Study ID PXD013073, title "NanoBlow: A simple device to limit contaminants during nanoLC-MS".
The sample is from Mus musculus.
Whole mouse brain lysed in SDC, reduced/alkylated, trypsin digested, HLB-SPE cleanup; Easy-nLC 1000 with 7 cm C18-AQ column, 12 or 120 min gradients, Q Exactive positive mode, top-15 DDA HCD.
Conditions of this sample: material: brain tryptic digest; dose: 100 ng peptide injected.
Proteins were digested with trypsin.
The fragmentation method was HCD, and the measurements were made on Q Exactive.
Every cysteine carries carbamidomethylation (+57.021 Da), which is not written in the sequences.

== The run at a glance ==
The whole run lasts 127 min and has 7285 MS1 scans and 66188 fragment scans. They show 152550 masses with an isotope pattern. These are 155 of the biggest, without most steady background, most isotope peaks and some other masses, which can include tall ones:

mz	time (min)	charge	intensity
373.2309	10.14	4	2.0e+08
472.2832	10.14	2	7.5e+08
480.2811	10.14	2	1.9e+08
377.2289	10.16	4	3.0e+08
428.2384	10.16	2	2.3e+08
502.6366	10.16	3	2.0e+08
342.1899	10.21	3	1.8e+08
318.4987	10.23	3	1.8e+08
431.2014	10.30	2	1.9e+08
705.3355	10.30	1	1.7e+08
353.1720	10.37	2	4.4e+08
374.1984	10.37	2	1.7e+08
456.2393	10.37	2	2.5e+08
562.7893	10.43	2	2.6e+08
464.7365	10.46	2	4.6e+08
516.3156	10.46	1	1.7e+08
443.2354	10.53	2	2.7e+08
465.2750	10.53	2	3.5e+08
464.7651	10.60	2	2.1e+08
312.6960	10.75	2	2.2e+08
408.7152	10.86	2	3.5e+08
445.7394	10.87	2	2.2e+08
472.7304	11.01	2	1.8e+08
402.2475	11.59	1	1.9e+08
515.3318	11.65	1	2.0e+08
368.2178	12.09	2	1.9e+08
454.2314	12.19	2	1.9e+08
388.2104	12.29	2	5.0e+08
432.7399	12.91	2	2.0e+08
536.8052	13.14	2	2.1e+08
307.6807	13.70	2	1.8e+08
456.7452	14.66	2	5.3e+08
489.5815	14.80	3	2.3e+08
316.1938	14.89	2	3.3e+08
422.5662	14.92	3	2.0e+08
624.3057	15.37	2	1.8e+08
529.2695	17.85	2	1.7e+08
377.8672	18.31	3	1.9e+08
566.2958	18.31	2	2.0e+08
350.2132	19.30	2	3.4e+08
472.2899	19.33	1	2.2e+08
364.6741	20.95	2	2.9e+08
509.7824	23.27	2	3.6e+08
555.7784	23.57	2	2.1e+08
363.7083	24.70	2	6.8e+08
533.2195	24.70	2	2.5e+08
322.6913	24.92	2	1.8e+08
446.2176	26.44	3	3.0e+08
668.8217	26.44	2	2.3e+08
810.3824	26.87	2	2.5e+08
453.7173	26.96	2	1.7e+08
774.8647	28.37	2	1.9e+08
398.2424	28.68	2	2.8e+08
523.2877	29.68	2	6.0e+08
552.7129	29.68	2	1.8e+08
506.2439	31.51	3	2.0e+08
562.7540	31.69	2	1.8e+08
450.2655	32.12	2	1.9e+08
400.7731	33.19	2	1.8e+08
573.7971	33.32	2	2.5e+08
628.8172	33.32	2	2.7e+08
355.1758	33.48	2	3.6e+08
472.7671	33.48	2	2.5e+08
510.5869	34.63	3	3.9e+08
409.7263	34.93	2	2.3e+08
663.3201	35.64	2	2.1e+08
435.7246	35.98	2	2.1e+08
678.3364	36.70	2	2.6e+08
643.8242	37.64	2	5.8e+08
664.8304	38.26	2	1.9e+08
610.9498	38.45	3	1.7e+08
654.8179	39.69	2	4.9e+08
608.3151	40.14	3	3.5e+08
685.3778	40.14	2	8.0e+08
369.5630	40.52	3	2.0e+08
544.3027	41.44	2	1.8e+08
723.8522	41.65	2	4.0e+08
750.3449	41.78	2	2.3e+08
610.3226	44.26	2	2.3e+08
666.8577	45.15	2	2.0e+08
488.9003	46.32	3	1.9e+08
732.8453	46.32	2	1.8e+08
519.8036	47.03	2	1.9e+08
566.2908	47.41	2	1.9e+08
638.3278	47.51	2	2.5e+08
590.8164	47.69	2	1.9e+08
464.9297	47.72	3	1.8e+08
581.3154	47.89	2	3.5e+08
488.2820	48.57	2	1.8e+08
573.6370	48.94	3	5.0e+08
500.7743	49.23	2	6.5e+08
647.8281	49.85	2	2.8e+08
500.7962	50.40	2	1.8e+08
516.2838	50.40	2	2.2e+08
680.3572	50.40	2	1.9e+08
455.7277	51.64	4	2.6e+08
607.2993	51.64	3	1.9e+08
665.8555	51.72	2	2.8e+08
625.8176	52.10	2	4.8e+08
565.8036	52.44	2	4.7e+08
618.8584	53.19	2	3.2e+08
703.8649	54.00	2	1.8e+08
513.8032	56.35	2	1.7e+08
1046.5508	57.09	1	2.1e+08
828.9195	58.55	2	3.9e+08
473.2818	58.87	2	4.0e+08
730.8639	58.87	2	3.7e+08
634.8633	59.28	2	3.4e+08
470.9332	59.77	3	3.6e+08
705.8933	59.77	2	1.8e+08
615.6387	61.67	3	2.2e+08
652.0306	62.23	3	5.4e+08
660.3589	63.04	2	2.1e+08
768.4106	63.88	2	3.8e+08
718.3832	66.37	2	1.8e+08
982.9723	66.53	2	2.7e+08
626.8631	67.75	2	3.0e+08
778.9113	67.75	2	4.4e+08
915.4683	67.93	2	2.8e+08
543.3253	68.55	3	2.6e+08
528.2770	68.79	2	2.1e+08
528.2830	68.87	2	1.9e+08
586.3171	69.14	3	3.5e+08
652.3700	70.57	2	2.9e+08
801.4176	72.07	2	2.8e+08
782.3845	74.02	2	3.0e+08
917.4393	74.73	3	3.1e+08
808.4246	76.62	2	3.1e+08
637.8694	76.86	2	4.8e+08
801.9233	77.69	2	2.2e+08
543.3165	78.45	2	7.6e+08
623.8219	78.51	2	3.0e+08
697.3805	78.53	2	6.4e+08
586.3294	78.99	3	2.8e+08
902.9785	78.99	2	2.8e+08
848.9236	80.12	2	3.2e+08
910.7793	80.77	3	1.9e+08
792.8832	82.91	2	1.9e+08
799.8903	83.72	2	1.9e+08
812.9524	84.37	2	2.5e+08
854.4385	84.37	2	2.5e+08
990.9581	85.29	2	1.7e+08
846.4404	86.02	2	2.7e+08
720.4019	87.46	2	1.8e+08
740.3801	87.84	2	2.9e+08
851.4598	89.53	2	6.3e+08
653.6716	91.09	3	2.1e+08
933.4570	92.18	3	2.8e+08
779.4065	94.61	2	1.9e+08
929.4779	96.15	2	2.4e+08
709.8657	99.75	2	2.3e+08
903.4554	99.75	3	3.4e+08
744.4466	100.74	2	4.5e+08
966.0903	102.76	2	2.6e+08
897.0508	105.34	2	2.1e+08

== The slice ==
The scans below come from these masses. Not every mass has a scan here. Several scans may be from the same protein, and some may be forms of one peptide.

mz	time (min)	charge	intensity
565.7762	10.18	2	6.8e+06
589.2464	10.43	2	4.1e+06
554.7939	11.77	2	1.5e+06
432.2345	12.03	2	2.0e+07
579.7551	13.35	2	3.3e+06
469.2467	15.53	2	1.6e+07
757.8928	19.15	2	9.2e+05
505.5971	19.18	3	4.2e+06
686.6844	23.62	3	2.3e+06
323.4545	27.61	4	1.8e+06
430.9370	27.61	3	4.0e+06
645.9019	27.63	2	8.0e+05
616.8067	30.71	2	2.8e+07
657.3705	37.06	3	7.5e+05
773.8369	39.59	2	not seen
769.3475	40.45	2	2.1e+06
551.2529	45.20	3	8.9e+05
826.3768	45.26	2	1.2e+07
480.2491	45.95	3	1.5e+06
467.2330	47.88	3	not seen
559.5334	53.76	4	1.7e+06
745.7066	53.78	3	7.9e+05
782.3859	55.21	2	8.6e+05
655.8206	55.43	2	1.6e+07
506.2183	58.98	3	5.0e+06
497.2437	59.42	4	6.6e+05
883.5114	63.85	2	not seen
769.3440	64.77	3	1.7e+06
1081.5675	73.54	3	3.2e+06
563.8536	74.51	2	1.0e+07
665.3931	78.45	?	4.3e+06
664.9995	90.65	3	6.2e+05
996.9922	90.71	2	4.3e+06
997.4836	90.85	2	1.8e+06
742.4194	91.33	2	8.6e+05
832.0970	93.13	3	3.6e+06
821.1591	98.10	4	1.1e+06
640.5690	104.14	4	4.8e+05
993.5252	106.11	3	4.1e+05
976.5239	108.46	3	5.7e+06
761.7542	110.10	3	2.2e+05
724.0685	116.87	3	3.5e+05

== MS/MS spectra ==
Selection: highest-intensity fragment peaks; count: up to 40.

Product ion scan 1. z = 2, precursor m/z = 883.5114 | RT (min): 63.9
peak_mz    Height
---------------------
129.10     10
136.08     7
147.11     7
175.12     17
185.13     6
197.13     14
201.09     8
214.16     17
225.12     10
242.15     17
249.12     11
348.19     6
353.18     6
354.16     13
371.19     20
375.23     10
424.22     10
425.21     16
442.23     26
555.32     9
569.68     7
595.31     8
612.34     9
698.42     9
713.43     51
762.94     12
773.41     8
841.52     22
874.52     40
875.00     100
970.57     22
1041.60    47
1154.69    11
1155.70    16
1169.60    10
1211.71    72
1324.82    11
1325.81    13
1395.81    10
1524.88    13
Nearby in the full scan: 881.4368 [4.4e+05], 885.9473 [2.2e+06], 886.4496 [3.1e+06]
ID: QLEALGLAEKPQLVTR (prob. 0.99)
Source protein: Synaptojanin-1 (Synj1, Q8CHC4)
Peak identities: y1+ 175.12, int AL 185.13, int EA 201.09, a2+ 214.16, b2-NH3+ 225.12, b2+ 242.15, b3-H2O+ 353.18, b3-NH3+ 354.16, b3+ 371.19, y3+ 375.23, b4-H2O+ 424.22, b4-NH3+ 425.21, b4+ 442.23, b5+ 555.32, b6-NH3+ 595.31, b6+ 612.34, y13++ 698.42, y6+ 713.43, y14++ 762.94, y7+ 841.52, precursor-H2O++ 874.52, precursor-NH3++ 875.00, y8+ 970.57, y9+ 1041.60, y10+ 1154.69, y10+ 13C 1155.70, y11+ 1211.71, y12+ 1324.82, y12+ 13C 1325.81, y13+ 1395.81, y14+ 1524.88

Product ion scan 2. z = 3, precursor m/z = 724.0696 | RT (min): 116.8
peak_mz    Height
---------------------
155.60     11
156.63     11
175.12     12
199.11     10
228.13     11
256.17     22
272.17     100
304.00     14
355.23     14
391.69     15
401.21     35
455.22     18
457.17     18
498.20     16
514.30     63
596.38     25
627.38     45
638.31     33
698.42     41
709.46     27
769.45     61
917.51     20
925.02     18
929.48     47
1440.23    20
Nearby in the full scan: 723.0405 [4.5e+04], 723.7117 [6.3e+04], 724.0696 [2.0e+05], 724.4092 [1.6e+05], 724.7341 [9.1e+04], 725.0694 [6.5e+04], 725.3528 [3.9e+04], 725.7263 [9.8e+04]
ID: VGVVQLLLSSNMCAALLEPR (prob. 0.99)
Source protein: Caskin-1 (Caskin1, Q6P9K8)
Peak identities: y1+ 175.12, int VQ 228.13, b3+ 256.17, y2+ 272.17, b4+ 355.23, y3+ 401.21, y4+ 514.30, b6+ 596.38, y5+ 627.38, y6+ 698.42, b7+ 709.46, y7+ 769.45, y8+ 929.48

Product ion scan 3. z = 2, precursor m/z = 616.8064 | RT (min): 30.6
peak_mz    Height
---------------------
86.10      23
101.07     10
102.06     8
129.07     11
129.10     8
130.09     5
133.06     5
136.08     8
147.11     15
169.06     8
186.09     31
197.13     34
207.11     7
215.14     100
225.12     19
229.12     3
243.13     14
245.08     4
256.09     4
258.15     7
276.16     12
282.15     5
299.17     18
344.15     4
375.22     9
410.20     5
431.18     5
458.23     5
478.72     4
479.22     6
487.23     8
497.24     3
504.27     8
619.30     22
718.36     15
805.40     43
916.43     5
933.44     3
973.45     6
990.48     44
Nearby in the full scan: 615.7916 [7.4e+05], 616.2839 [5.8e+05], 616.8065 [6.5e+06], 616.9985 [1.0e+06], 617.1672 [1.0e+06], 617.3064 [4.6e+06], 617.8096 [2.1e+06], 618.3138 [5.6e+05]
ID: EIGQSVDEVEK (prob. 0.99)
Source protein: Spectrin beta chain, non-erythrocytic 1 (Sptbn1, Q62261)
Peak identities: imm(L/I) 86.10, imm(Q) 101.07, a1+ 102.06, y1-H2O+ 129.10, y1-NH3+ 130.09, y1+ 147.11, int GQ 186.09, a2+ 215.14, b2-H2O+ 225.12, int EV 229.12, b2+ 243.13, int DE 245.08, y2-H2O+ 258.15, y2+ 276.16, b3-H2O+ 282.15, int IGQ 299.17, int VDE 344.15, y3+ 375.22, b4-H2O+ 410.20, int SVDE 431.18, y8-H2O++ 458.23, y9-NH3++ 487.23, b5-H2O+ 497.24, y4+ 504.27, y5+ 619.30, y6+ 718.36, y7+ 805.40, y8-NH3+ 916.43, y8+ 933.44, y9-NH3+ 973.45, y9+ 990.48

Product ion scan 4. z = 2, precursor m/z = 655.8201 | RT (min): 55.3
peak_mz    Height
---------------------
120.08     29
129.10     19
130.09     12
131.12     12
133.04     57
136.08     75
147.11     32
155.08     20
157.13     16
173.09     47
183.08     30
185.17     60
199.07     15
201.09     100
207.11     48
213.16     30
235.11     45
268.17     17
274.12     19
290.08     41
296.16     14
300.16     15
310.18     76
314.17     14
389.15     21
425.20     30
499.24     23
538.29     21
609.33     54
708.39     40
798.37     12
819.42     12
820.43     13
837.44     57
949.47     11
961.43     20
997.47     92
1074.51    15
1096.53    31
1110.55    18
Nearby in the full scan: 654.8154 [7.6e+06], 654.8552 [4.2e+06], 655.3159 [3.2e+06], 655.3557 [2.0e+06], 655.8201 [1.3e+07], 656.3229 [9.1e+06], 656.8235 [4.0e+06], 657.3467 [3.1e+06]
ID: EAICEVALDYK (prob. 0.99)
Source protein: Spectrin beta chain, non-erythrocytic 1 (Sptbn1, Q62261)
Peak identities: y1-H2O+ 129.10, y1-NH3+ 130.09, imm(C(cam)) 133.04, imm(Y) 136.08, y1+ 147.11, a2+ 173.09, b2-H2O+ 183.08, b2+ 201.09, int IC 274.12, int CE 290.08, b3-H2O+ 296.16, int EVA 300.16, y2+ 310.18, b3+ 314.17, int CEV 389.15, y3+ 425.20, y8++ 499.24, y4+ 538.29, y5+ 609.33, y6+ 708.39, y7-H2O+ 819.42, y7+ 837.44, y8+ 997.47, y9+ 1110.55

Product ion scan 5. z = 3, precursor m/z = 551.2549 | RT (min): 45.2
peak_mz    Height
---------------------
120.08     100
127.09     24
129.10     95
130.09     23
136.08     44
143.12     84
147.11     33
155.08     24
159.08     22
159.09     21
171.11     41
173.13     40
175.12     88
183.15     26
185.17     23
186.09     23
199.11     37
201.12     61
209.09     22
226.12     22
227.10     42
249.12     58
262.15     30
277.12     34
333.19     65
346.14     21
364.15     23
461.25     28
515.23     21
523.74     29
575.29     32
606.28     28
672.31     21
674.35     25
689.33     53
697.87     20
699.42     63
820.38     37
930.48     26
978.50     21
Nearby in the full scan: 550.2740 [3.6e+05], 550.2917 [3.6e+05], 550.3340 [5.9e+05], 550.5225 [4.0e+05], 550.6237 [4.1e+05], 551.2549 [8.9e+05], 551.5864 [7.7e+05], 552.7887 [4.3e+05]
ID: FESLEPEMNNQASR (prob. 0.99)
Source protein: Spectrin beta chain, non-erythrocytic 1 (Sptbn1, Q62261)
Peak identities: imm(F) 120.08, int AS 159.08, int SL-CO 173.13, y1+ 175.12, int EP-CO 199.11, int SL 201.12, int EP-H2O 209.09, int EP 227.10, a2+ 249.12, y2+ 262.15, b2+ 277.12, y3+ 333.19, b3-H2O+ 346.14, b3+ 364.15, y4+ 461.25, y9-NH3++ 515.23, y9++ 523.74, y5+ 575.29, b5+ 606.28, y6-NH3+ 672.31, y6+ 689.33, y7+ 820.38

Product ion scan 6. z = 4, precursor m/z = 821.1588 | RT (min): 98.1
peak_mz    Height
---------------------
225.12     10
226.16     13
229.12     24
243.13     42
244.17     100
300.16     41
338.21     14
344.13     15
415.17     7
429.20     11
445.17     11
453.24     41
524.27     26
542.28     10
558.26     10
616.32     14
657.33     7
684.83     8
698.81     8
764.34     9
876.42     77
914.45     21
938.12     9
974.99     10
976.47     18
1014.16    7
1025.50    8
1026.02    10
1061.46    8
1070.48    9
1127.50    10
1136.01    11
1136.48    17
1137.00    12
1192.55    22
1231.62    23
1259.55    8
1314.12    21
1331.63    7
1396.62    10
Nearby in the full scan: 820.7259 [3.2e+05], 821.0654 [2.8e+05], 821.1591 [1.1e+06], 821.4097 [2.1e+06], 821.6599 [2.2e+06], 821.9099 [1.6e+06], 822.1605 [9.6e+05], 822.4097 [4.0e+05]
ID: ELLDALPMDAYTHGCILHPELTTDSMIPK (prob. 0.90)
Source protein: Ganglioside-induced differentiation-associated protein 1-like 1 (Gdap1l1, Q8VE33)
Peak identities: b2-H2O+ 225.12, y2-H2O+ 226.16, int LD 229.12, b2+ 243.13, y2+ 244.17, int LDA 300.16, b3-H2O+ 338.21, int PMD 344.13, int PMDA 415.17, b4-H2O+ 453.24, b5-H2O+ 524.27, b5+ 542.28, y11++ 616.32, y23+++ 876.42, y17++ 974.99, y18++ 1025.50, y11+ 1231.62, y23++ 1314.12

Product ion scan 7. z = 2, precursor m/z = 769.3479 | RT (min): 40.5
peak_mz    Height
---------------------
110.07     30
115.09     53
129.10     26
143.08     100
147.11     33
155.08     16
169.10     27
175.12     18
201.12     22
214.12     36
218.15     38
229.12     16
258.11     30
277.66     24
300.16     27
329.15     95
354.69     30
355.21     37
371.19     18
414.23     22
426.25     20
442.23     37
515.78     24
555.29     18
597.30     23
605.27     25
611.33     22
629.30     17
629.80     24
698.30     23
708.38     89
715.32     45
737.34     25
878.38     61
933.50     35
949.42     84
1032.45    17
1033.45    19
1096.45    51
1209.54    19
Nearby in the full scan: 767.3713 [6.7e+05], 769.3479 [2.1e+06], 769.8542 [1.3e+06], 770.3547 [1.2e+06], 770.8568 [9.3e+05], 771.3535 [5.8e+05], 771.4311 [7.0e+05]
ID: AAADLM(ox)AYCEAHAK (prob. 0.99)
Source protein: Guanine nucleotide-binding protein G(I)/G(S)/G(O) subunit gamma-2 (Gng2, P63213)
Peak identities: imm(H) 110.07, a2+ 115.09, y1-H2O+ 129.10, b2+ 143.08, y1+ 147.11, y2-NH3+ 201.12, b3+ 214.12, y2+ 218.15, int DL 229.12, int AAD 258.11, int ADL 300.16, b4+ 329.15, y3+ 355.21, int AADL 371.19, a5+ 414.23, y4+ 426.25, b5+ 442.23, y5+ 555.29, y10++ 605.27, y12++ 698.30, y6+ 715.32, y7+ 878.38, y8+ 949.42, y9-CH4SO+ 1032.45, y9-CH4SO+ 13C 1033.45, y9+ 1096.45, y10+ 1209.54

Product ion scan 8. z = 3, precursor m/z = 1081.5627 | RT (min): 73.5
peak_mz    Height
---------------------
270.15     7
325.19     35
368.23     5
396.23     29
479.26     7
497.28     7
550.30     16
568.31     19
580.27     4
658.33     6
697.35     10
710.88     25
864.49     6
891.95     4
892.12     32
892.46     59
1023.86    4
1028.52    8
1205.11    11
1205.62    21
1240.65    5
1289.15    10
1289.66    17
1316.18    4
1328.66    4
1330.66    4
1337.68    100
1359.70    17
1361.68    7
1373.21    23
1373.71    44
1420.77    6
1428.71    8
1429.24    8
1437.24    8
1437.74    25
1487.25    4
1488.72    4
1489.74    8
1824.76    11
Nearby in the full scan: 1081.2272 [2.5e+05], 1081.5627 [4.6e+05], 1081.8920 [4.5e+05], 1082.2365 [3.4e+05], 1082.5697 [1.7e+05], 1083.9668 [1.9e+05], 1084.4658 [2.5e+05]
ID: TAPVQAPPAPVTVTETPEPAMPSGVYRPPGAR at M+1 (prob. 0.40)
Source protein: Protein CDV3 (Cdv3, Q4VAA2), if the peptide is right
Peak identities: b3+ 270.15, int PVQ 325.19, int APVQ 396.23, b5-H2O+ 479.26, b5+ 497.28, b6-H2O+ 550.30, b6+ 568.31, y17++ 891.95, y17++ 13C 892.46, y23++ 1205.11, y23++ 13C 1205.62, y24++ 1240.65, y25++ 1289.15, y25++ 13C 1289.66, y26-H2O++ 1328.66, y26++ 1337.68, b27++ 1373.21, b27++ 13C 1373.71, y28-NH3++ 1428.71, y28++ 1437.24, y14-H2O+ 1437.74, b30-H2O++ 1489.74

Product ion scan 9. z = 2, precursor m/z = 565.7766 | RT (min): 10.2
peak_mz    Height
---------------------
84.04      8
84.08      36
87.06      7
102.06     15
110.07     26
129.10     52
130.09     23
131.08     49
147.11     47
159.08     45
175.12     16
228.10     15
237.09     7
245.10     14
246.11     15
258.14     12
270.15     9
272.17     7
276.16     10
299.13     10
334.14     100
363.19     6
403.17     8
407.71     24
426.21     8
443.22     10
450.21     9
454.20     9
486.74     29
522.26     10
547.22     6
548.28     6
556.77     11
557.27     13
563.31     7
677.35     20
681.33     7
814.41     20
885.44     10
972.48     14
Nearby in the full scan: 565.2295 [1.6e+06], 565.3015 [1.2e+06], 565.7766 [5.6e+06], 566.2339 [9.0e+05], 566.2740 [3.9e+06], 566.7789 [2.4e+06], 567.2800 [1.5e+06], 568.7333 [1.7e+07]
ID: SASAHNLSSEK (prob. 0.99)
Source protein: Metabotropic glycine receptor (Gpr158, Q8C419)
Peak identities: imm(E-H2O) 84.04, imm(K-NH3) 84.08, imm(N) 87.06, imm(E) 102.06, imm(H) 110.07, y1-H2O+ 129.10, y1-NH3+ 130.09, a2+ 131.08, y1+ 147.11, b2+ 159.08, b3-H2O+ 228.10, b3+ 246.11, y2-H2O+ 258.14, y2+ 276.16, b4-H2O+ 299.13, y3+ 363.19, y7++ 407.71, a5+ 426.21, y8++ 443.22, b5+ 454.20, y9++ 486.74, y10++ 522.26, precursor-H2O++ 556.77, precursor-H2O++ 13C 557.27, y5+ 563.31, y6+ 677.35, b7+ 681.33, y7+ 814.41, y8+ 885.44, y9+ 972.48

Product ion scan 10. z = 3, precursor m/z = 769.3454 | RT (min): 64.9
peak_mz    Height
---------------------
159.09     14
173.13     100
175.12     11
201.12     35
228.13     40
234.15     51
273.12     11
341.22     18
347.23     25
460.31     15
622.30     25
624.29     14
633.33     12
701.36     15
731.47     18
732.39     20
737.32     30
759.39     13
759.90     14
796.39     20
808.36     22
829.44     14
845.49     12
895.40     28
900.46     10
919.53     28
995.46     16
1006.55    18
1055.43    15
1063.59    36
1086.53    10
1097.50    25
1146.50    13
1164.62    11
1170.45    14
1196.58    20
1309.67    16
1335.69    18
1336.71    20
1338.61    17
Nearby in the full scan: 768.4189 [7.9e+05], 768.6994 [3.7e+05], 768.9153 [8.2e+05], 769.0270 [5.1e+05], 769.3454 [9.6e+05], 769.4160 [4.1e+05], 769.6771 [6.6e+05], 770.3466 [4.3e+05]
ID: IGDPHLVICMDCSADTMTNR (prob. 0.99)
Source protein: Adenylate kinase isoenzyme 5 (Ak5, Q920P5)
Peak identities: y1+ 175.12, y5+ 622.30, b6+ 633.33, b7+ 732.39, y6+ 737.32, y7+ 808.36, b8+ 845.49, y8+ 895.40, y9+ 1055.43, y10+ 1170.45

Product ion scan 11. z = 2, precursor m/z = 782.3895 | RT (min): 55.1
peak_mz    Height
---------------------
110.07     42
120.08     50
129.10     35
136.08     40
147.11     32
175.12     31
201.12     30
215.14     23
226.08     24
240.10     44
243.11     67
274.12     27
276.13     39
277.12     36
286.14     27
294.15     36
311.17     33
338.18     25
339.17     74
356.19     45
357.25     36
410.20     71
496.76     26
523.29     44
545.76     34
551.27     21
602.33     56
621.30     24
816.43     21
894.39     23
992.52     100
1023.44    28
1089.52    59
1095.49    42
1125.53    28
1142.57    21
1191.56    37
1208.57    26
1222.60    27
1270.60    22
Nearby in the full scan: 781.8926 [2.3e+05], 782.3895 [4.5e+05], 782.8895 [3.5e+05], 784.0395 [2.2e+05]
ID: QNLLSQSHAYQQF (prob. 0.90)
Source protein: Spectrin beta chain, non-erythrocytic 1 (Sptbn1, Q62261)
Peak identities: imm(H) 110.07, imm(F) 120.08, imm(Y) 136.08, int LS 201.12, b2-NH3+ 226.08, b2+ 243.11, y2-H2O+ 276.13, y2-NH3+ 277.12, y2+ 294.15, b3-H2O+ 338.18, b3-NH3+ 339.17, b3+ 356.19, y9+ 1095.49, b10-NH3+ 1125.53, b10+ 1142.57, y10+ 1208.57

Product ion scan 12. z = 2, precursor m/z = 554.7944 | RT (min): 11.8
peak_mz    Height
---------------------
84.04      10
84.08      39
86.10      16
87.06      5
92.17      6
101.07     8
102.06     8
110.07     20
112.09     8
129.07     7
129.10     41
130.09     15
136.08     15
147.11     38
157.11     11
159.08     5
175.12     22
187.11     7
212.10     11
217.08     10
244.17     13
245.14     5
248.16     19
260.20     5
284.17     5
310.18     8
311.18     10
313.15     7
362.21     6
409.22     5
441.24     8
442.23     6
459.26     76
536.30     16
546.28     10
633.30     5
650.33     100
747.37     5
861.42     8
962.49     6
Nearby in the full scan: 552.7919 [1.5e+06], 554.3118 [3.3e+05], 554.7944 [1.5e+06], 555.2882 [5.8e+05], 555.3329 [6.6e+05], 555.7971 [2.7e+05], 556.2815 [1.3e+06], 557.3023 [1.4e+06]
ID: RPPSPDPNTK (prob. 0.90)
Source protein: Spectrin beta chain, non-erythrocytic 1 (Sptbn1, Q62261)
Peak identities: imm(K-NH3) 84.08, imm(N) 87.06, imm(R-NH3) 112.09, y1-H2O+ 129.10, y1-NH3+ 130.09, y1+ 147.11, int PN 212.10, y2+ 248.16, int PNT 313.15, y3+ 362.21, y4-H2O+ 441.24, y4-NH3+ 442.23, y4+ 459.26, precursor-NH3++ 546.28, b6-NH3+ 633.30, b6+ 650.33, b8+ 861.42

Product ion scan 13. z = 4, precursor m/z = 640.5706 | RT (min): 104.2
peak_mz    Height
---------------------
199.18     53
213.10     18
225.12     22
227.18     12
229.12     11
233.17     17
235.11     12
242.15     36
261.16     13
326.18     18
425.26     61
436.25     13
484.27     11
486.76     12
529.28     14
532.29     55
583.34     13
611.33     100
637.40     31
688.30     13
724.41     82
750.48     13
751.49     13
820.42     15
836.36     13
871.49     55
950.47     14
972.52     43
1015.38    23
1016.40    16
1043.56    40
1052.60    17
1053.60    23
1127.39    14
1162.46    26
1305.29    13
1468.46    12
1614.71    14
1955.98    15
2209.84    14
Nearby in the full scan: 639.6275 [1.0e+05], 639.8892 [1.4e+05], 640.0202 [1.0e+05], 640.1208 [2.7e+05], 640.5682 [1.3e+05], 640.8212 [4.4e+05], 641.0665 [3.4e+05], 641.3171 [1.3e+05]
ID: LQEGYDHSYYFIATFIADHIR (prob. 0.90)
Source protein: S-formylglutathione hydrolase (Esd, Q9R0P3)
Peak identities: b2-NH3+ 225.12, int FI-CO 233.17, b2+ 242.15, int FI 261.16, y3+ 425.26, y7++ 436.25, y8++ 486.76, y5+ 611.33, b6-H2O+ 688.30, y6+ 724.41, b14-NH3++ 836.36, y7+ 871.49, y8+ 972.52, y9+ 1043.56

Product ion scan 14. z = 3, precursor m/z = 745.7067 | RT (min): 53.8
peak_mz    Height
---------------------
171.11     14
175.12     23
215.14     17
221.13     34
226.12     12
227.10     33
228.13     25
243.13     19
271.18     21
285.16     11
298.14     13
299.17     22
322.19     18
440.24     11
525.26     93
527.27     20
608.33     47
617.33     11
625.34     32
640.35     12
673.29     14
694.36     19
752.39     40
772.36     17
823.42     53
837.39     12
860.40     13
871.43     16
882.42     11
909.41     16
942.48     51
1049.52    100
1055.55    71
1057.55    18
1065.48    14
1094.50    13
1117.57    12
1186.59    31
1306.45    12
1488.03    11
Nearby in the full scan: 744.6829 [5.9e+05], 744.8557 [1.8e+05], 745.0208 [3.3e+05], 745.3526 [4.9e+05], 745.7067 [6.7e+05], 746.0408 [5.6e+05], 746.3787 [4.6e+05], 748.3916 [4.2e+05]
ID: TFTGEHVVALMPEAGSPQHAR (prob. 0.99)
Source protein: Ganglioside-induced differentiation-associated protein 1-like 1 (Gdap1l1, Q8VE33)
Peak identities: int VA 171.11, y1+ 175.12, a2+ 221.13, int PQ 226.12, int PE 227.10, int PEA 298.14, y10++ 525.26, y5+ 608.33, b6+ 673.29, y7+ 752.39, b7+ 772.36, y8+ 823.42, b8+ 871.43, b9+ 942.48, y10+ 1049.52, b10+ 1055.55, b11+ 1186.59

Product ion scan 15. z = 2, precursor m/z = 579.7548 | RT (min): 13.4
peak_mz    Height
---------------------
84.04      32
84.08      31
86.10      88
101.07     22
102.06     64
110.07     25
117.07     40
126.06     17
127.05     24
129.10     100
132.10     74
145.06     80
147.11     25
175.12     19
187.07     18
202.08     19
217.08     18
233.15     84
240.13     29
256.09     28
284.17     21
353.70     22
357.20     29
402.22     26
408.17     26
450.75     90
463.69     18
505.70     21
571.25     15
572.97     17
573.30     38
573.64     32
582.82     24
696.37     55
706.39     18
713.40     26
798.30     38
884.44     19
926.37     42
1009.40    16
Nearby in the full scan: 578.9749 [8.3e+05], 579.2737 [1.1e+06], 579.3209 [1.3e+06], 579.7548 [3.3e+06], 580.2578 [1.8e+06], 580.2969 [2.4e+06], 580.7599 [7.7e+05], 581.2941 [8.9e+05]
ID: SGGESHQDQTL (prob. 0.99)
Source protein: Isoform 2 of cAMP-regulated phosphoprotein 21 (Arpp21, Q9DCB4-2)
Peak identities: imm(E-H2O) 84.04, imm(L/I) 86.10, imm(Q) 101.07, imm(E) 102.06, imm(H) 110.07, a2+ 117.07, b2-H2O+ 127.05, y1+ 132.10, b2+ 145.06, int GE 187.07, b3+ 202.08, int ES 217.08, y2+ 233.15, b9++ 463.69, precursor-NH3++ 571.25, b8+ 798.30, b9+ 926.37, b10-H2O+ 1009.40

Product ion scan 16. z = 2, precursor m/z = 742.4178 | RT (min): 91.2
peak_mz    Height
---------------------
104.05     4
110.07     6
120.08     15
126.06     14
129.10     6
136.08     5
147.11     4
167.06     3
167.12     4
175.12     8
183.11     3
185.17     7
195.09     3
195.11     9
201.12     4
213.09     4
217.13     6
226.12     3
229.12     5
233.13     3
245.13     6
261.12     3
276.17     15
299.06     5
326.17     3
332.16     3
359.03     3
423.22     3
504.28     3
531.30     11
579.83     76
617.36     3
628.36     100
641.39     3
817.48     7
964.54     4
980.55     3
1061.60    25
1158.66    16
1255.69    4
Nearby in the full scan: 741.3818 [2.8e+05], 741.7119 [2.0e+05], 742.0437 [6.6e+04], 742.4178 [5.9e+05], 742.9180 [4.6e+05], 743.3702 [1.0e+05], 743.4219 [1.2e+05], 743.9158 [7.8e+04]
ID: LDPPPFSLIVETR (prob. 0.99)
Source protein: Synaptojanin-1 (Synj1, Q8CHC4)
Peak identities: imm(F) 120.08, int PP-CO 167.12, y1+ 175.12, int PP 195.11, a2+ 201.12, int DP 213.09, int PF-CO 217.13, b2+ 229.12, int PF 245.13, y2+ 276.17, b3+ 326.17, int PFS 332.16, b4+ 423.22, y4+ 504.28, y9++ 531.30, y10++ 579.83, y5+ 617.36, y11++ 628.36, y7+ 817.48, y8+ 964.54, b9+ 980.55, y9+ 1061.60, y10+ 1158.66, y11+ 1255.69

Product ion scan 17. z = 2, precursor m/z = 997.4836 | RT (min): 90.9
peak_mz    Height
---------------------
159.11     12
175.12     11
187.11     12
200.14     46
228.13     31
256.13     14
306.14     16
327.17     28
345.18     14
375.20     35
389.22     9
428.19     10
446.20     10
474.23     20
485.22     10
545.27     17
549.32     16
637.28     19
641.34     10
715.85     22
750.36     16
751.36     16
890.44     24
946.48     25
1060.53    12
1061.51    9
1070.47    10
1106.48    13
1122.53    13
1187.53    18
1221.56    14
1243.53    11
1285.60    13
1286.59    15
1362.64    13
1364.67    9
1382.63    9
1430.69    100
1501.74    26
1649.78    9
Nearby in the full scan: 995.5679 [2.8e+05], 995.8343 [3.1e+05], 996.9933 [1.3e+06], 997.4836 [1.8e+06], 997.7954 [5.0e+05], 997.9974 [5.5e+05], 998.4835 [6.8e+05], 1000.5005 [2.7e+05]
ID: SVSAFAPICNPVLCSWGK at M+1 (prob. 0.90)
Source protein: S-formylglutathione hydrolase (Esd, Q9R0P3)
Peak identities: a2+ 159.11, b2+ 187.11, b3-H2O+ 256.13, int SAF 306.14, b4-H2O+ 327.17, b4+ 345.18, b5-H2O+ 474.23, int PICN 485.22, b6-H2O+ 545.27, y5+ 637.28, y12++ 715.85, y6+ 750.36, y13++ 751.36, y8+ 946.48, y9+ 1060.53, y12+ 1430.69, y13+ 1501.74

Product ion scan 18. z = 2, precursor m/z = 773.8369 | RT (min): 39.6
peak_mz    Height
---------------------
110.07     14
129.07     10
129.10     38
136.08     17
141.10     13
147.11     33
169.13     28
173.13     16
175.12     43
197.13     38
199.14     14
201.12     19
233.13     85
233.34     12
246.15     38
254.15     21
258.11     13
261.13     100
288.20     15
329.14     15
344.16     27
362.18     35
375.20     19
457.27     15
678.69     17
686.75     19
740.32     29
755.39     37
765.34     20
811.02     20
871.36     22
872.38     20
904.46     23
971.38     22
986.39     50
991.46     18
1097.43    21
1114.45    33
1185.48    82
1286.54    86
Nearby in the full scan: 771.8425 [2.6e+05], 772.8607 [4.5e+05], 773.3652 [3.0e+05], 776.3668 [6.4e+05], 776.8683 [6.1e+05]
ID: M(ox)LTAQDMSYDEAR (prob. 0.99)
Source protein: Spectrin beta chain, non-erythrocytic 1 (Sptbn1, Q62261)
Peak identities: imm(Y) 136.08, y1+ 175.12, b2-CH4SO+ 197.13, a2+ 233.13, y2+ 246.15, b2+ 261.13, b3-H2O+ 344.16, b3+ 362.18, y3+ 375.20, y6+ 740.32, y7+ 871.36, y8+ 986.39, y9-NH3+ 1097.43, y9+ 1114.45, y10+ 1185.48, y11+ 1286.54

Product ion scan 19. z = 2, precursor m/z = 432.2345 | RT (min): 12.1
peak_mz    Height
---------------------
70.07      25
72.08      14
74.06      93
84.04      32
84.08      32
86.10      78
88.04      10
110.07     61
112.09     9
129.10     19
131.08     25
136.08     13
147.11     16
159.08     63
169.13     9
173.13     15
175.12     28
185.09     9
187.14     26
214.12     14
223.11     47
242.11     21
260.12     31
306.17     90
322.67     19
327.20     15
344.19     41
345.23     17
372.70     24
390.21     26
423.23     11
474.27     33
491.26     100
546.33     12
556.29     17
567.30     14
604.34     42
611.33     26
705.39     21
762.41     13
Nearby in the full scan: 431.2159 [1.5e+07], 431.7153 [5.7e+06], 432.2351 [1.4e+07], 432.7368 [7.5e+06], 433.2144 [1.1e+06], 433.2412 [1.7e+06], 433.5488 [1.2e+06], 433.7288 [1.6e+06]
ID: TGTLTTNR (prob. 0.80); alternatively TGTLTSQR (prob. 0.15)
The evidence is split between these peptides.
Source protein: Plasma membrane calcium-transporting ATPase 2 (Atp2b2, Q9R0K7), if the peptide is right
Peak identities (best match): a1+ 74.06, imm(L/I) 86.10, imm(R-NH3) 112.09, a2+ 131.08, b2+ 159.08, y1+ 175.12, b3-H2O+ 242.11, b3+ 260.12, y6-H2O++ 344.19, y7-H2O++ 372.70, y3+ 390.21, precursor-H2O++ 423.23, y4+ 491.26, y5+ 604.34, y6+ 705.39, y7+ 762.41

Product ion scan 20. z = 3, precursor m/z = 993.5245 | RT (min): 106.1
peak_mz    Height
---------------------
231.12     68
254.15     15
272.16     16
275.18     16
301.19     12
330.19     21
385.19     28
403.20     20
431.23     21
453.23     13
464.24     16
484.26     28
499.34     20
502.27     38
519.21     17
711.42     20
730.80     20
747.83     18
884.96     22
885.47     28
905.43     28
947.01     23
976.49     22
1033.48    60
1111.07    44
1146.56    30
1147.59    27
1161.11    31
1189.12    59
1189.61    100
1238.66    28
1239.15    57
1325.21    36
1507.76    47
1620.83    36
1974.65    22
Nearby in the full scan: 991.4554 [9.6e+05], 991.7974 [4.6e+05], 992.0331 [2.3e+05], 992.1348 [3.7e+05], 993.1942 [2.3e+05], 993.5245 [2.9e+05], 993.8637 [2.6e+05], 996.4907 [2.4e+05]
ID: MVVTAVGVN(deam)SQTGIIFTLLGAGGEEEEKK (prob. 0.35); alternatively MVVTAVGVNSQTGIIFTLLGAGGEEEEKK at M+1 (prob. 0.15); alternatively MVVTAVGVNSQ(deam)TGIIFTLLGAGGEEEEKK (prob. 0.15)
Source protein: Plasma membrane calcium-transporting ATPase 2 (Atp2b2, Q9R0K7) (or a close relative), if the peptide is right
Peak identities (best match): b2+ 231.12, int VTA-H2O 254.15, int VTA 272.16, b3+ 330.19, b4+ 431.23, b5-H2O+ 484.26, b5+ 502.27, y8+ 905.43, y10+ 1033.48, y11+ 1146.56, y22++ 1161.11, y23++ 1189.61, y24++ 1239.15, y26++ 1325.21, y14+ 1507.76, y15+ 1620.83

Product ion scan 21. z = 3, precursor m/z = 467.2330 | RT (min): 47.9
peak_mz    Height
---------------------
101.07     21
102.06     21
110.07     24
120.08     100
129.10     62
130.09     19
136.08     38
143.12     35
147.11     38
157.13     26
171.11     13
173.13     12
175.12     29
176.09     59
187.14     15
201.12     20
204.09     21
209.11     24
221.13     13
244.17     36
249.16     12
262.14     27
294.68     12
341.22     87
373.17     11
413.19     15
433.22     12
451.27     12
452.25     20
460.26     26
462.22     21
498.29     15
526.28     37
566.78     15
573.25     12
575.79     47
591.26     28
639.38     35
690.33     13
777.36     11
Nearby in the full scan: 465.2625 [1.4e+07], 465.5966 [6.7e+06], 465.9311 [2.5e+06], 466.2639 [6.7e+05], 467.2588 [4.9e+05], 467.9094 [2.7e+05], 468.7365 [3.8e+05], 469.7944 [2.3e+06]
ID: AHFGLPSVEAEDK (prob. 0.99)
Source protein: AP-1 complex subunit mu-1 (Ap1m1, P35585)
Peak identities: imm(E) 102.06, imm(H) 110.07, imm(F) 120.08, y1-H2O+ 129.10, y1-NH3+ 130.09, y1+ 147.11, b2+ 209.11, y2+ 262.14, y3-H2O+ 373.17, b4+ 413.19, y4+ 462.22, a5+ 498.29, b5+ 526.28, y5-H2O+ 573.25, y5+ 591.26, y6+ 690.33, y7+ 777.36

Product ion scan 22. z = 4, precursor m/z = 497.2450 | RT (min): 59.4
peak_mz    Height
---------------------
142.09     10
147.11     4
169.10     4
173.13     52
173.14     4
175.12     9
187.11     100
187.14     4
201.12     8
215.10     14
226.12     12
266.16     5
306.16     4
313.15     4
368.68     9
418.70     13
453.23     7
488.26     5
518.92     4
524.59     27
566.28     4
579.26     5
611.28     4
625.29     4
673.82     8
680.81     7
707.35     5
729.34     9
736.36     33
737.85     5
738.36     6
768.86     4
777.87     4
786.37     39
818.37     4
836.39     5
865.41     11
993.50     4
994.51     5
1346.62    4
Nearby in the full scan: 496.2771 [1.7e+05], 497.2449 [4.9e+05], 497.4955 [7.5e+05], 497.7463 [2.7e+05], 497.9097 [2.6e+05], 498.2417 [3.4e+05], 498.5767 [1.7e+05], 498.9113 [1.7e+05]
ID: DVSLPQSEHKEPWFMR (prob. 0.99)
Source protein: Ganglioside-induced differentiation-associated protein 1-like 1 (Gdap1l1, Q8VE33)
Peak identities: int SL-CO 173.13, y1+ 175.12, a2+ 187.11, int SL 201.12, b2+ 215.10, int PQ 226.12, int HK 266.16, y2+ 306.16, int PQS 313.15, y5++ 368.68, y3+ 453.23, y12+++ 524.59, int PQSEH 579.26, y10++ 673.82, int PQSEHK 707.35, y11-NH3++ 729.34, y5+ 736.36, y11++ 737.85, y11++ 13C 738.36, y12++ 786.37, y6+ 865.41, y7+ 993.50, y7+ 13C 994.51, y10+ 1346.62

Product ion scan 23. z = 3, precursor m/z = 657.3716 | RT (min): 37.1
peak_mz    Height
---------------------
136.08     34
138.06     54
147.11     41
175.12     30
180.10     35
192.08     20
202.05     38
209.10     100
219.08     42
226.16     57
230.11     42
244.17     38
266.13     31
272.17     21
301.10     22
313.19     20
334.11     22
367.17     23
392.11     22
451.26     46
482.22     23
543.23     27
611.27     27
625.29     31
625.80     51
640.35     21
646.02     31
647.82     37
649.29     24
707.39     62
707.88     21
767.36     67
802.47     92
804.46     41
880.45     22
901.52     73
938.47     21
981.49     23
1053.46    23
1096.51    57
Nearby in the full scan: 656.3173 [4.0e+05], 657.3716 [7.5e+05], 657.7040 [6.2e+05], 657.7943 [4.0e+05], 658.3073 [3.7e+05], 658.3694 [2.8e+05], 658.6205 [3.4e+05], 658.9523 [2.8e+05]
ID: AHGTPPPVSPKPPPPPTAPK (prob. 0.90)
Source protein: Caskin-1 (Caskin1, Q6P9K8)
Peak identities: y1+ 147.11, b2+ 209.10, y2-H2O+ 226.16, y2+ 244.17, b3+ 266.13, int SPK 313.19, b4+ 367.17, y9++ 451.26, y16++ 802.47, y8+ 804.46, y9+ 901.52

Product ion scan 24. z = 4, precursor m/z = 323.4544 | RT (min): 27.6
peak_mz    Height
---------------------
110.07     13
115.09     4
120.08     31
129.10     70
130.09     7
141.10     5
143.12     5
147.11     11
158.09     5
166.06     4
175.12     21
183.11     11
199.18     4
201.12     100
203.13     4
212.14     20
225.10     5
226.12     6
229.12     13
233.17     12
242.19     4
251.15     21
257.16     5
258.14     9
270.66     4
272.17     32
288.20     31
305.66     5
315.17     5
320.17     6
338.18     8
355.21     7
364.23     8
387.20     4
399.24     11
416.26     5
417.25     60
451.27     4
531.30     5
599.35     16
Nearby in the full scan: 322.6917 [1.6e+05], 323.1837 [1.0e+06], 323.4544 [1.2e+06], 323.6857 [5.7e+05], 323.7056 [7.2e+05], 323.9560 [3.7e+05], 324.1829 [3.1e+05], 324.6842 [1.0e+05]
ID: LHSILKPQVQK (prob. 0.99)
Source protein: Synaptojanin-1 (Synj1, Q8CHC4)
Peak identities: imm(H) 110.07, y1-H2O+ 129.10, y1-NH3+ 130.09, y1+ 147.11, b2+ 251.15, y2-H2O+ 257.16, y2-NH3+ 258.14, b3-H2O+ 320.17, b3+ 338.18, y6++ 364.23, b4+ 451.27, y5+ 599.35

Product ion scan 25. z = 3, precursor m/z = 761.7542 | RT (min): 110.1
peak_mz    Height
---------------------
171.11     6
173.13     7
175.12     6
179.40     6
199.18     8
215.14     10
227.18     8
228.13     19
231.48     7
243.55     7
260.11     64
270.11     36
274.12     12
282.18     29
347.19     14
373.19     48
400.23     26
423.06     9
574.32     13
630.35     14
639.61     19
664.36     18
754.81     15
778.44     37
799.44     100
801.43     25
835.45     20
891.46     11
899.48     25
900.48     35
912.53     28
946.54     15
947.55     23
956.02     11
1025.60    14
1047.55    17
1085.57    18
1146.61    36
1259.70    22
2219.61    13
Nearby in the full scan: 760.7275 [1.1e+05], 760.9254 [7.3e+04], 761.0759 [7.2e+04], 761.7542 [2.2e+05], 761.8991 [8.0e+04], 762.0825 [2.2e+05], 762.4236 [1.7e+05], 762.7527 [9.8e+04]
ID: VCLIQGTIEALNAVHGFIAEK (prob. 0.90)
Source protein: RNA-binding protein Nova-1 (Nova1, Q9JKN6)
Peak identities: b2+ 260.11, y3+ 347.19, b3+ 373.19, y6+ 664.36, y7+ 801.43, y16++ 835.45, y17++ 899.48, y8+ 900.48, y18++ 956.02, b10+ 1085.57

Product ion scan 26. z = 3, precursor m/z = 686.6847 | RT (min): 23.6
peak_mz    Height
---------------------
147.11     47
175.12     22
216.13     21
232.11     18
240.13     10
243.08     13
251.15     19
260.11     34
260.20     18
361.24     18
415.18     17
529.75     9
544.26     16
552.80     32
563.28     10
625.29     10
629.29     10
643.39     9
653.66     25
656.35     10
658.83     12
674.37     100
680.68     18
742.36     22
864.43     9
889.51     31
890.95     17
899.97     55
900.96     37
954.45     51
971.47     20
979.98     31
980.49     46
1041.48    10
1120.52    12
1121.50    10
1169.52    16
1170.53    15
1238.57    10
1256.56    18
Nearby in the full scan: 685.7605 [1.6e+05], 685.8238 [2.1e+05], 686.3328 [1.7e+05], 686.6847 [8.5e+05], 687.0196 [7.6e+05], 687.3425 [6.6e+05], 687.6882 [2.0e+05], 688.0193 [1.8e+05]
ID: VCAGRPTPDSQSKPSETLK (prob. 0.99)
Source protein: Synaptojanin-1 (Synj1, Q8CHC4)
Peak identities: y1+ 147.11, int SK 216.13, a2+ 232.11, b2+ 260.11, y2+ 260.20, y3+ 361.24, int PSET 415.18, b5+ 544.26, y10++ 552.80, y6-H2O+ 656.35, y12++ 658.83, y6+ 674.37, precursor-H2O+++ 680.68, b7+ 742.36, y16++ 864.43, y8+ 889.51, y17-H2O++ 890.95, y17++ 899.97, b9+ 954.45, y18-NH3++ 971.47, y18++ 979.98, y18++ 13C 980.49, b10+ 1041.48, b11+ 1169.52, b12-H2O+ 1238.57, b12+ 1256.56

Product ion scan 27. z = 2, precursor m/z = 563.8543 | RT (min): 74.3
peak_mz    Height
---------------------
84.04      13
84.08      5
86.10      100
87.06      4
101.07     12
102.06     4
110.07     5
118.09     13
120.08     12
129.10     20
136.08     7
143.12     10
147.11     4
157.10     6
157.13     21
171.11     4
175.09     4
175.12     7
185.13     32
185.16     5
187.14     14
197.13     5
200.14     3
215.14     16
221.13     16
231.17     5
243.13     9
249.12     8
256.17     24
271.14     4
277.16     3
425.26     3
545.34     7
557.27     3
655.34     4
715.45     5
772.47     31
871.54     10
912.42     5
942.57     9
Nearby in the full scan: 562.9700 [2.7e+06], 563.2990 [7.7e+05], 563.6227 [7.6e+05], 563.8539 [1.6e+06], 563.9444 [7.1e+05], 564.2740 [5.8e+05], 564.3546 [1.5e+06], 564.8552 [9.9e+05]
ID: ALAVGGLGSIIR (prob. 0.99)
Source protein: Actin-related protein 2/3 complex subunit 5-like protein (Arpc5l, Q9D898)
Peak identities: imm(L/I) 86.10, int VG-CO 129.10, int AV-CO 143.12, int VG 157.10, a2+ 157.13, int AV 171.11, y1+ 175.12, b2+ 185.13, b3+ 256.17, y5+ 545.34, y7+ 715.45, y8+ 772.47, y9+ 871.54, y10+ 942.57

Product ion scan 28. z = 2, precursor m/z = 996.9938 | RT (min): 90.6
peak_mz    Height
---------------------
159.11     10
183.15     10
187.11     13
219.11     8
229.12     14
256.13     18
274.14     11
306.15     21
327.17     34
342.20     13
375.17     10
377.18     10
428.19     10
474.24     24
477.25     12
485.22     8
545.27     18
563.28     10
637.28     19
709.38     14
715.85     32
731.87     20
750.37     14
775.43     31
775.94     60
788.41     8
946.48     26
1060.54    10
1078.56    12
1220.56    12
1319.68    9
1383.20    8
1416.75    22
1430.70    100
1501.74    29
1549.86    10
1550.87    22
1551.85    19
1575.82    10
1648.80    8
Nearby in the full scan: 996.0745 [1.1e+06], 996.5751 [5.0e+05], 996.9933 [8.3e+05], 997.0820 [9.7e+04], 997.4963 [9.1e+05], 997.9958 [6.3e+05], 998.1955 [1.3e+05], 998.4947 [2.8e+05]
ID: SVSAFAPICNPVLCSWGK (prob. 0.99)
Source protein: S-formylglutathione hydrolase (Esd, Q9R0P3)
Peak identities: a2+ 159.11, b2+ 187.11, int AF 219.11, b3-H2O+ 256.13, b3+ 274.14, int SAF 306.15, b4-H2O+ 327.17, int SAFA 377.18, b5-H2O+ 474.24, y4+ 477.25, int PICN 485.22, b6-H2O+ 545.27, b6+ 563.28, y5+ 637.28, y12++ 715.85, y6+ 750.37, y8+ 946.48, y9+ 1060.54, y10+ 1220.56, y12+ 1430.70, y13+ 1501.74, y14+ 1648.80

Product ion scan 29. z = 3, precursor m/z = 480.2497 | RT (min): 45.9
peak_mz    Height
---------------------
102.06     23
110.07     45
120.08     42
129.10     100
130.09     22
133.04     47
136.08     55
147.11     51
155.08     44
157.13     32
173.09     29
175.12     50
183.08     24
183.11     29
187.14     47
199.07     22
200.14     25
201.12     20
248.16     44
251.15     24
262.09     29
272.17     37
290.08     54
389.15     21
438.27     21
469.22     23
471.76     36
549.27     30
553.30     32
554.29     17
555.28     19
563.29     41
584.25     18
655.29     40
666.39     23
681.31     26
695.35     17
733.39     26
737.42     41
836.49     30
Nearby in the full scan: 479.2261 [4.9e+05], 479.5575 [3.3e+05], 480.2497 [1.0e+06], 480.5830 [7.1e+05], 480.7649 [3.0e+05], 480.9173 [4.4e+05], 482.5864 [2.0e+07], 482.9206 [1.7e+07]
Compared with scan 4, this peptide measures about 128.10 Da heavier. Shared peaks include scan 4's y1+. Shifted by that mass: scan 4's y2+ to 438.27 (y3+ here), y3+ to 553.30 (y4+ here), y4+ to 666.39 (y5+ here), y5+ to 737.42 (y6+ here), y6+ to 836.49 (y7+ here).
ID: EAICEVALDYKK (prob. 0.99)
Source protein: Spectrin beta chain, non-erythrocytic 1 (Sptbn1, Q62261)
Peak identities: a1+ 102.06, y1-H2O+ 129.10, y1-NH3+ 130.09, imm(C(cam)) 133.04, imm(Y) 136.08, y1+ 147.11, a2+ 173.09, b2-H2O+ 183.08, int CEV 389.15, y3+ 438.27, y4+ 553.30, y9++ 563.29, y5+ 666.39, y6+ 737.42, y7+ 836.49
Probable co-eluting peptide: HIMGQNVADYMR (3+, m/z 478.89): y1+ 175.12, b2+ 251.15, y3+ 469.22, y4+ 584.25, y5+ 655.29, b6+ 681.31

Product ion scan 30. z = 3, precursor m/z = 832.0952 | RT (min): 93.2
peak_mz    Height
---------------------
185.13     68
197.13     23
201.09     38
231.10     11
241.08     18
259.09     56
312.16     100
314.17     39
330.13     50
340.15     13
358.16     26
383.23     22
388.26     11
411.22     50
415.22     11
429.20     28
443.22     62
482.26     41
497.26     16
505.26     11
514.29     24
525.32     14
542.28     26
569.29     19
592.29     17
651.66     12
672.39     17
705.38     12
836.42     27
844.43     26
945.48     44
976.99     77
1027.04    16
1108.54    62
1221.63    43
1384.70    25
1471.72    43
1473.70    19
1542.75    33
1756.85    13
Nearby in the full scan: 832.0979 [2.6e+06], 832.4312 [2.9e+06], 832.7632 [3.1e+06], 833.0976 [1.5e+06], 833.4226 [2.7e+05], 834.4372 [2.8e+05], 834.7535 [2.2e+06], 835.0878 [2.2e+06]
ID: LAEEVPVDVASYLYTGDFHQLK (prob. 0.99)
Source protein: Metabotropic glycine receptor (Gpr158, Q8C419)
Peak identities: b2+ 185.13, int VP 197.13, int EE-CO 231.10, int EE-H2O 241.08, int EE 259.09, int PVD 312.16, b3+ 314.17, int AEE 330.13, int EEV-H2O 340.15, int EEV 358.16, y3+ 388.26, int VPVD 411.22, a4+ 415.22, int AEEV 429.20, b4+ 443.22, int PVDVA 482.26, a5+ 514.29, y4+ 525.32, b5+ 542.28, int PVDVAS 569.29, y5+ 672.39, y7+ 844.43, y8+ 945.48, y17++ 976.99, y9+ 1108.54, y10+ 1221.63, y11+ 1384.70, y12+ 1471.72, y13+ 1542.75, y15+ 1756.85
Probable co-eluting peptide: AEGSDVANAVLDGADCIMLSGETAK (3+, m/z 832.05): b2+ 201.09, y5+ 505.26, y6+ 592.29, y7+ 705.38, y8+ 836.42

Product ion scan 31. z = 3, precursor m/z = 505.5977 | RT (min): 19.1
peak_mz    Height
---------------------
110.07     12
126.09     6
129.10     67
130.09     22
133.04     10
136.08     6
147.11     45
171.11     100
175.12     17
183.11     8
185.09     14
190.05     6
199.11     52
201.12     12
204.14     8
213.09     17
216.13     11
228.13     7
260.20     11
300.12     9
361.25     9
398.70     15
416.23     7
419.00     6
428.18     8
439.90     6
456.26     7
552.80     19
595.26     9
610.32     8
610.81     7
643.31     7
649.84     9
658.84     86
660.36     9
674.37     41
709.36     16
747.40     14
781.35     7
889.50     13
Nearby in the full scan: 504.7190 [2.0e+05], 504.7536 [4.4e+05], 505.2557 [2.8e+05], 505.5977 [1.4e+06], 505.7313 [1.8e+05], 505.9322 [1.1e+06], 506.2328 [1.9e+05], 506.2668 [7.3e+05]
Relative to scan 26, the neutral mass is about 543.26 Da lighter. Recurring here: scan 26's y1+, y2+, y3+, y6+, y8+, y10++ and y12++. Moved by the same mass: scan 26's b7+ to 199.11 (b2+ here).
ID: PTPDSQSKPSETLK (prob. 0.99)
Source protein: Synaptojanin-1 (Synj1, Q8CHC4)
Peak identities: y1-H2O+ 129.10, y1-NH3+ 130.09, y1+ 147.11, a2+ 171.11, int PS 185.09, b2+ 199.11, int PD 213.09, int SK 216.13, y2+ 260.20, int PDS 300.12, y3+ 361.25, int PDSQ 428.18, y10++ 552.80, int PDSQSK 643.31, y12-H2O++ 649.84, y12++ 658.84, y6+ 674.37, y13++ 709.36, y8+ 889.50

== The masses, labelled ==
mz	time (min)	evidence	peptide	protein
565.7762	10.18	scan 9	SASAHNLSSEK	Gpr158
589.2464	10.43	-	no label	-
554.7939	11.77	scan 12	RPPSPDPNTK	Sptbn1
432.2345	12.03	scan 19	TGTLTTNR (uncertain)	Atp2b2, if the peptide is right
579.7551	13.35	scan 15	SGGESHQDQTL	Arpp21
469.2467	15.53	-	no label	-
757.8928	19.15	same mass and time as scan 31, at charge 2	PTPDSQSKPSETLK	Synj1
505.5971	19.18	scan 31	PTPDSQSKPSETLK	Synj1
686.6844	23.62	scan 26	VCAGRPTPDSQSKPSETLK	Synj1
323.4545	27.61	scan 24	LHSILKPQVQK	Synj1
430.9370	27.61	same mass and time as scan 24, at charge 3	LHSILKPQVQK	Synj1
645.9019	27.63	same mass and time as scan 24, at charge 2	LHSILKPQVQK	Synj1
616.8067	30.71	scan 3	EIGQSVDEVEK	Sptbn1
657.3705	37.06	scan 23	AHGTPPPVSPKPPPPPTAPK	Caskin1
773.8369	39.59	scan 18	M(ox)LTAQDMSYDEAR	Sptbn1
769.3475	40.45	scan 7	AAADLM(ox)AYCEAHAK	Gng2
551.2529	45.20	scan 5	FESLEPEMNNQASR	Sptbn1
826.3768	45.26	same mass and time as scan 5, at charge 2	FESLEPEMNNQASR	Sptbn1
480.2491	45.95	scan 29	EAICEVALDYKK	Sptbn1
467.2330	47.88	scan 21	AHFGLPSVEAEDK	Ap1m1
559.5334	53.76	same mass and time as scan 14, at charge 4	TFTGEHVVALMPEAGSPQHAR	Gdap1l1
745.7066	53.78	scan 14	TFTGEHVVALMPEAGSPQHAR	Gdap1l1
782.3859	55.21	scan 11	QNLLSQSHAYQQF	Sptbn1
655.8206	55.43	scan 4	EAICEVALDYK	Sptbn1
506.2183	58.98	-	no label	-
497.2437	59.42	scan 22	DVSLPQSEHKEPWFMR	Gdap1l1
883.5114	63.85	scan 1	QLEALGLAEKPQLVTR	Synj1
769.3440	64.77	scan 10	IGDPHLVICMDCSADTMTNR	Ak5
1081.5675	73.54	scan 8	TAPVQAPPAPVTVTETPEPAMPSGVYRPPGAR at M+1 (only a guess)	Cdv3, if the peptide is right
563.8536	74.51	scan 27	ALAVGGLGSIIR	Arpc5l
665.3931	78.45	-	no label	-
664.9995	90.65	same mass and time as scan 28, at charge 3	SVSAFAPICNPVLCSWGK	Esd
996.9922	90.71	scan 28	SVSAFAPICNPVLCSWGK	Esd
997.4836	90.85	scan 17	SVSAFAPICNPVLCSWGK at M+1	Esd
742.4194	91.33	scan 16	LDPPPFSLIVETR	Synj1
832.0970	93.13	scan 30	LAEEVPVDVASYLYTGDFHQLK	Gpr158
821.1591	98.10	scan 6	ELLDALPMDAYTHGCILHPELTTDSMIPK	Gdap1l1
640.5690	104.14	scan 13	LQEGYDHSYYFIATFIADHIR	Esd
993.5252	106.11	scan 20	MVVTAVGVN(deam)SQTGIIFTLLGAGGEEEEKK (only a guess)	Atp2b2 (or a close relative), if the peptide is right
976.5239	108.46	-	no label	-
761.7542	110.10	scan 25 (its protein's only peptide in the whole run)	VCLIQGTIEALNAVHGFIAEK	Nova1 (rests on one peptide)
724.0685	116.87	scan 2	VGVVQLLLSSNMCAALLEPR	Caskin1

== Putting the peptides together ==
- Scans 1, 16, 24, 26 and 31: 5 peptides of Synaptojanin-1 (Synj1, Q8CHC4). These scans cover residues 13-25, 347-357, 405-420 and 1211-1229 of its 1574 residues.
- Scans 2 and 23: 2 peptides of Caskin-1 (Caskin1, Q6P9K8). These scans cover residues 161-180 and 1265-1284 of its 1431 residues.
- Scans 3, 4, 5, 11, 12, 18 and 29: 7 peptides of Spectrin beta chain, non-erythrocytic 1 (Sptbn1, Q62261). These scans cover residues 891-904, 1162-1174, 1295-1307, 2044-2054, 2099-2108 and 2258-2269 of its 2363 residues.
- Scans 6, 14 and 22: 3 peptides of Ganglioside-induced differentiation-associated protein 1-like 1 (Gdap1l1, Q8VE33). These scans cover residues 79-94, 124-144 and 150-178 of its 370 residues.
- Scans 9 and 30: 2 peptides of Metabotropic glycine receptor (Gpr158, Q8C419). These scans cover residues 74-95 and 879-889 of its 1200 residues.
- Scans 13, 17 and 28: 2 peptides of S-formylglutathione hydrolase (Esd, Q9R0P3). These scans cover residues 168-185 and 254-274 of its 282 residues.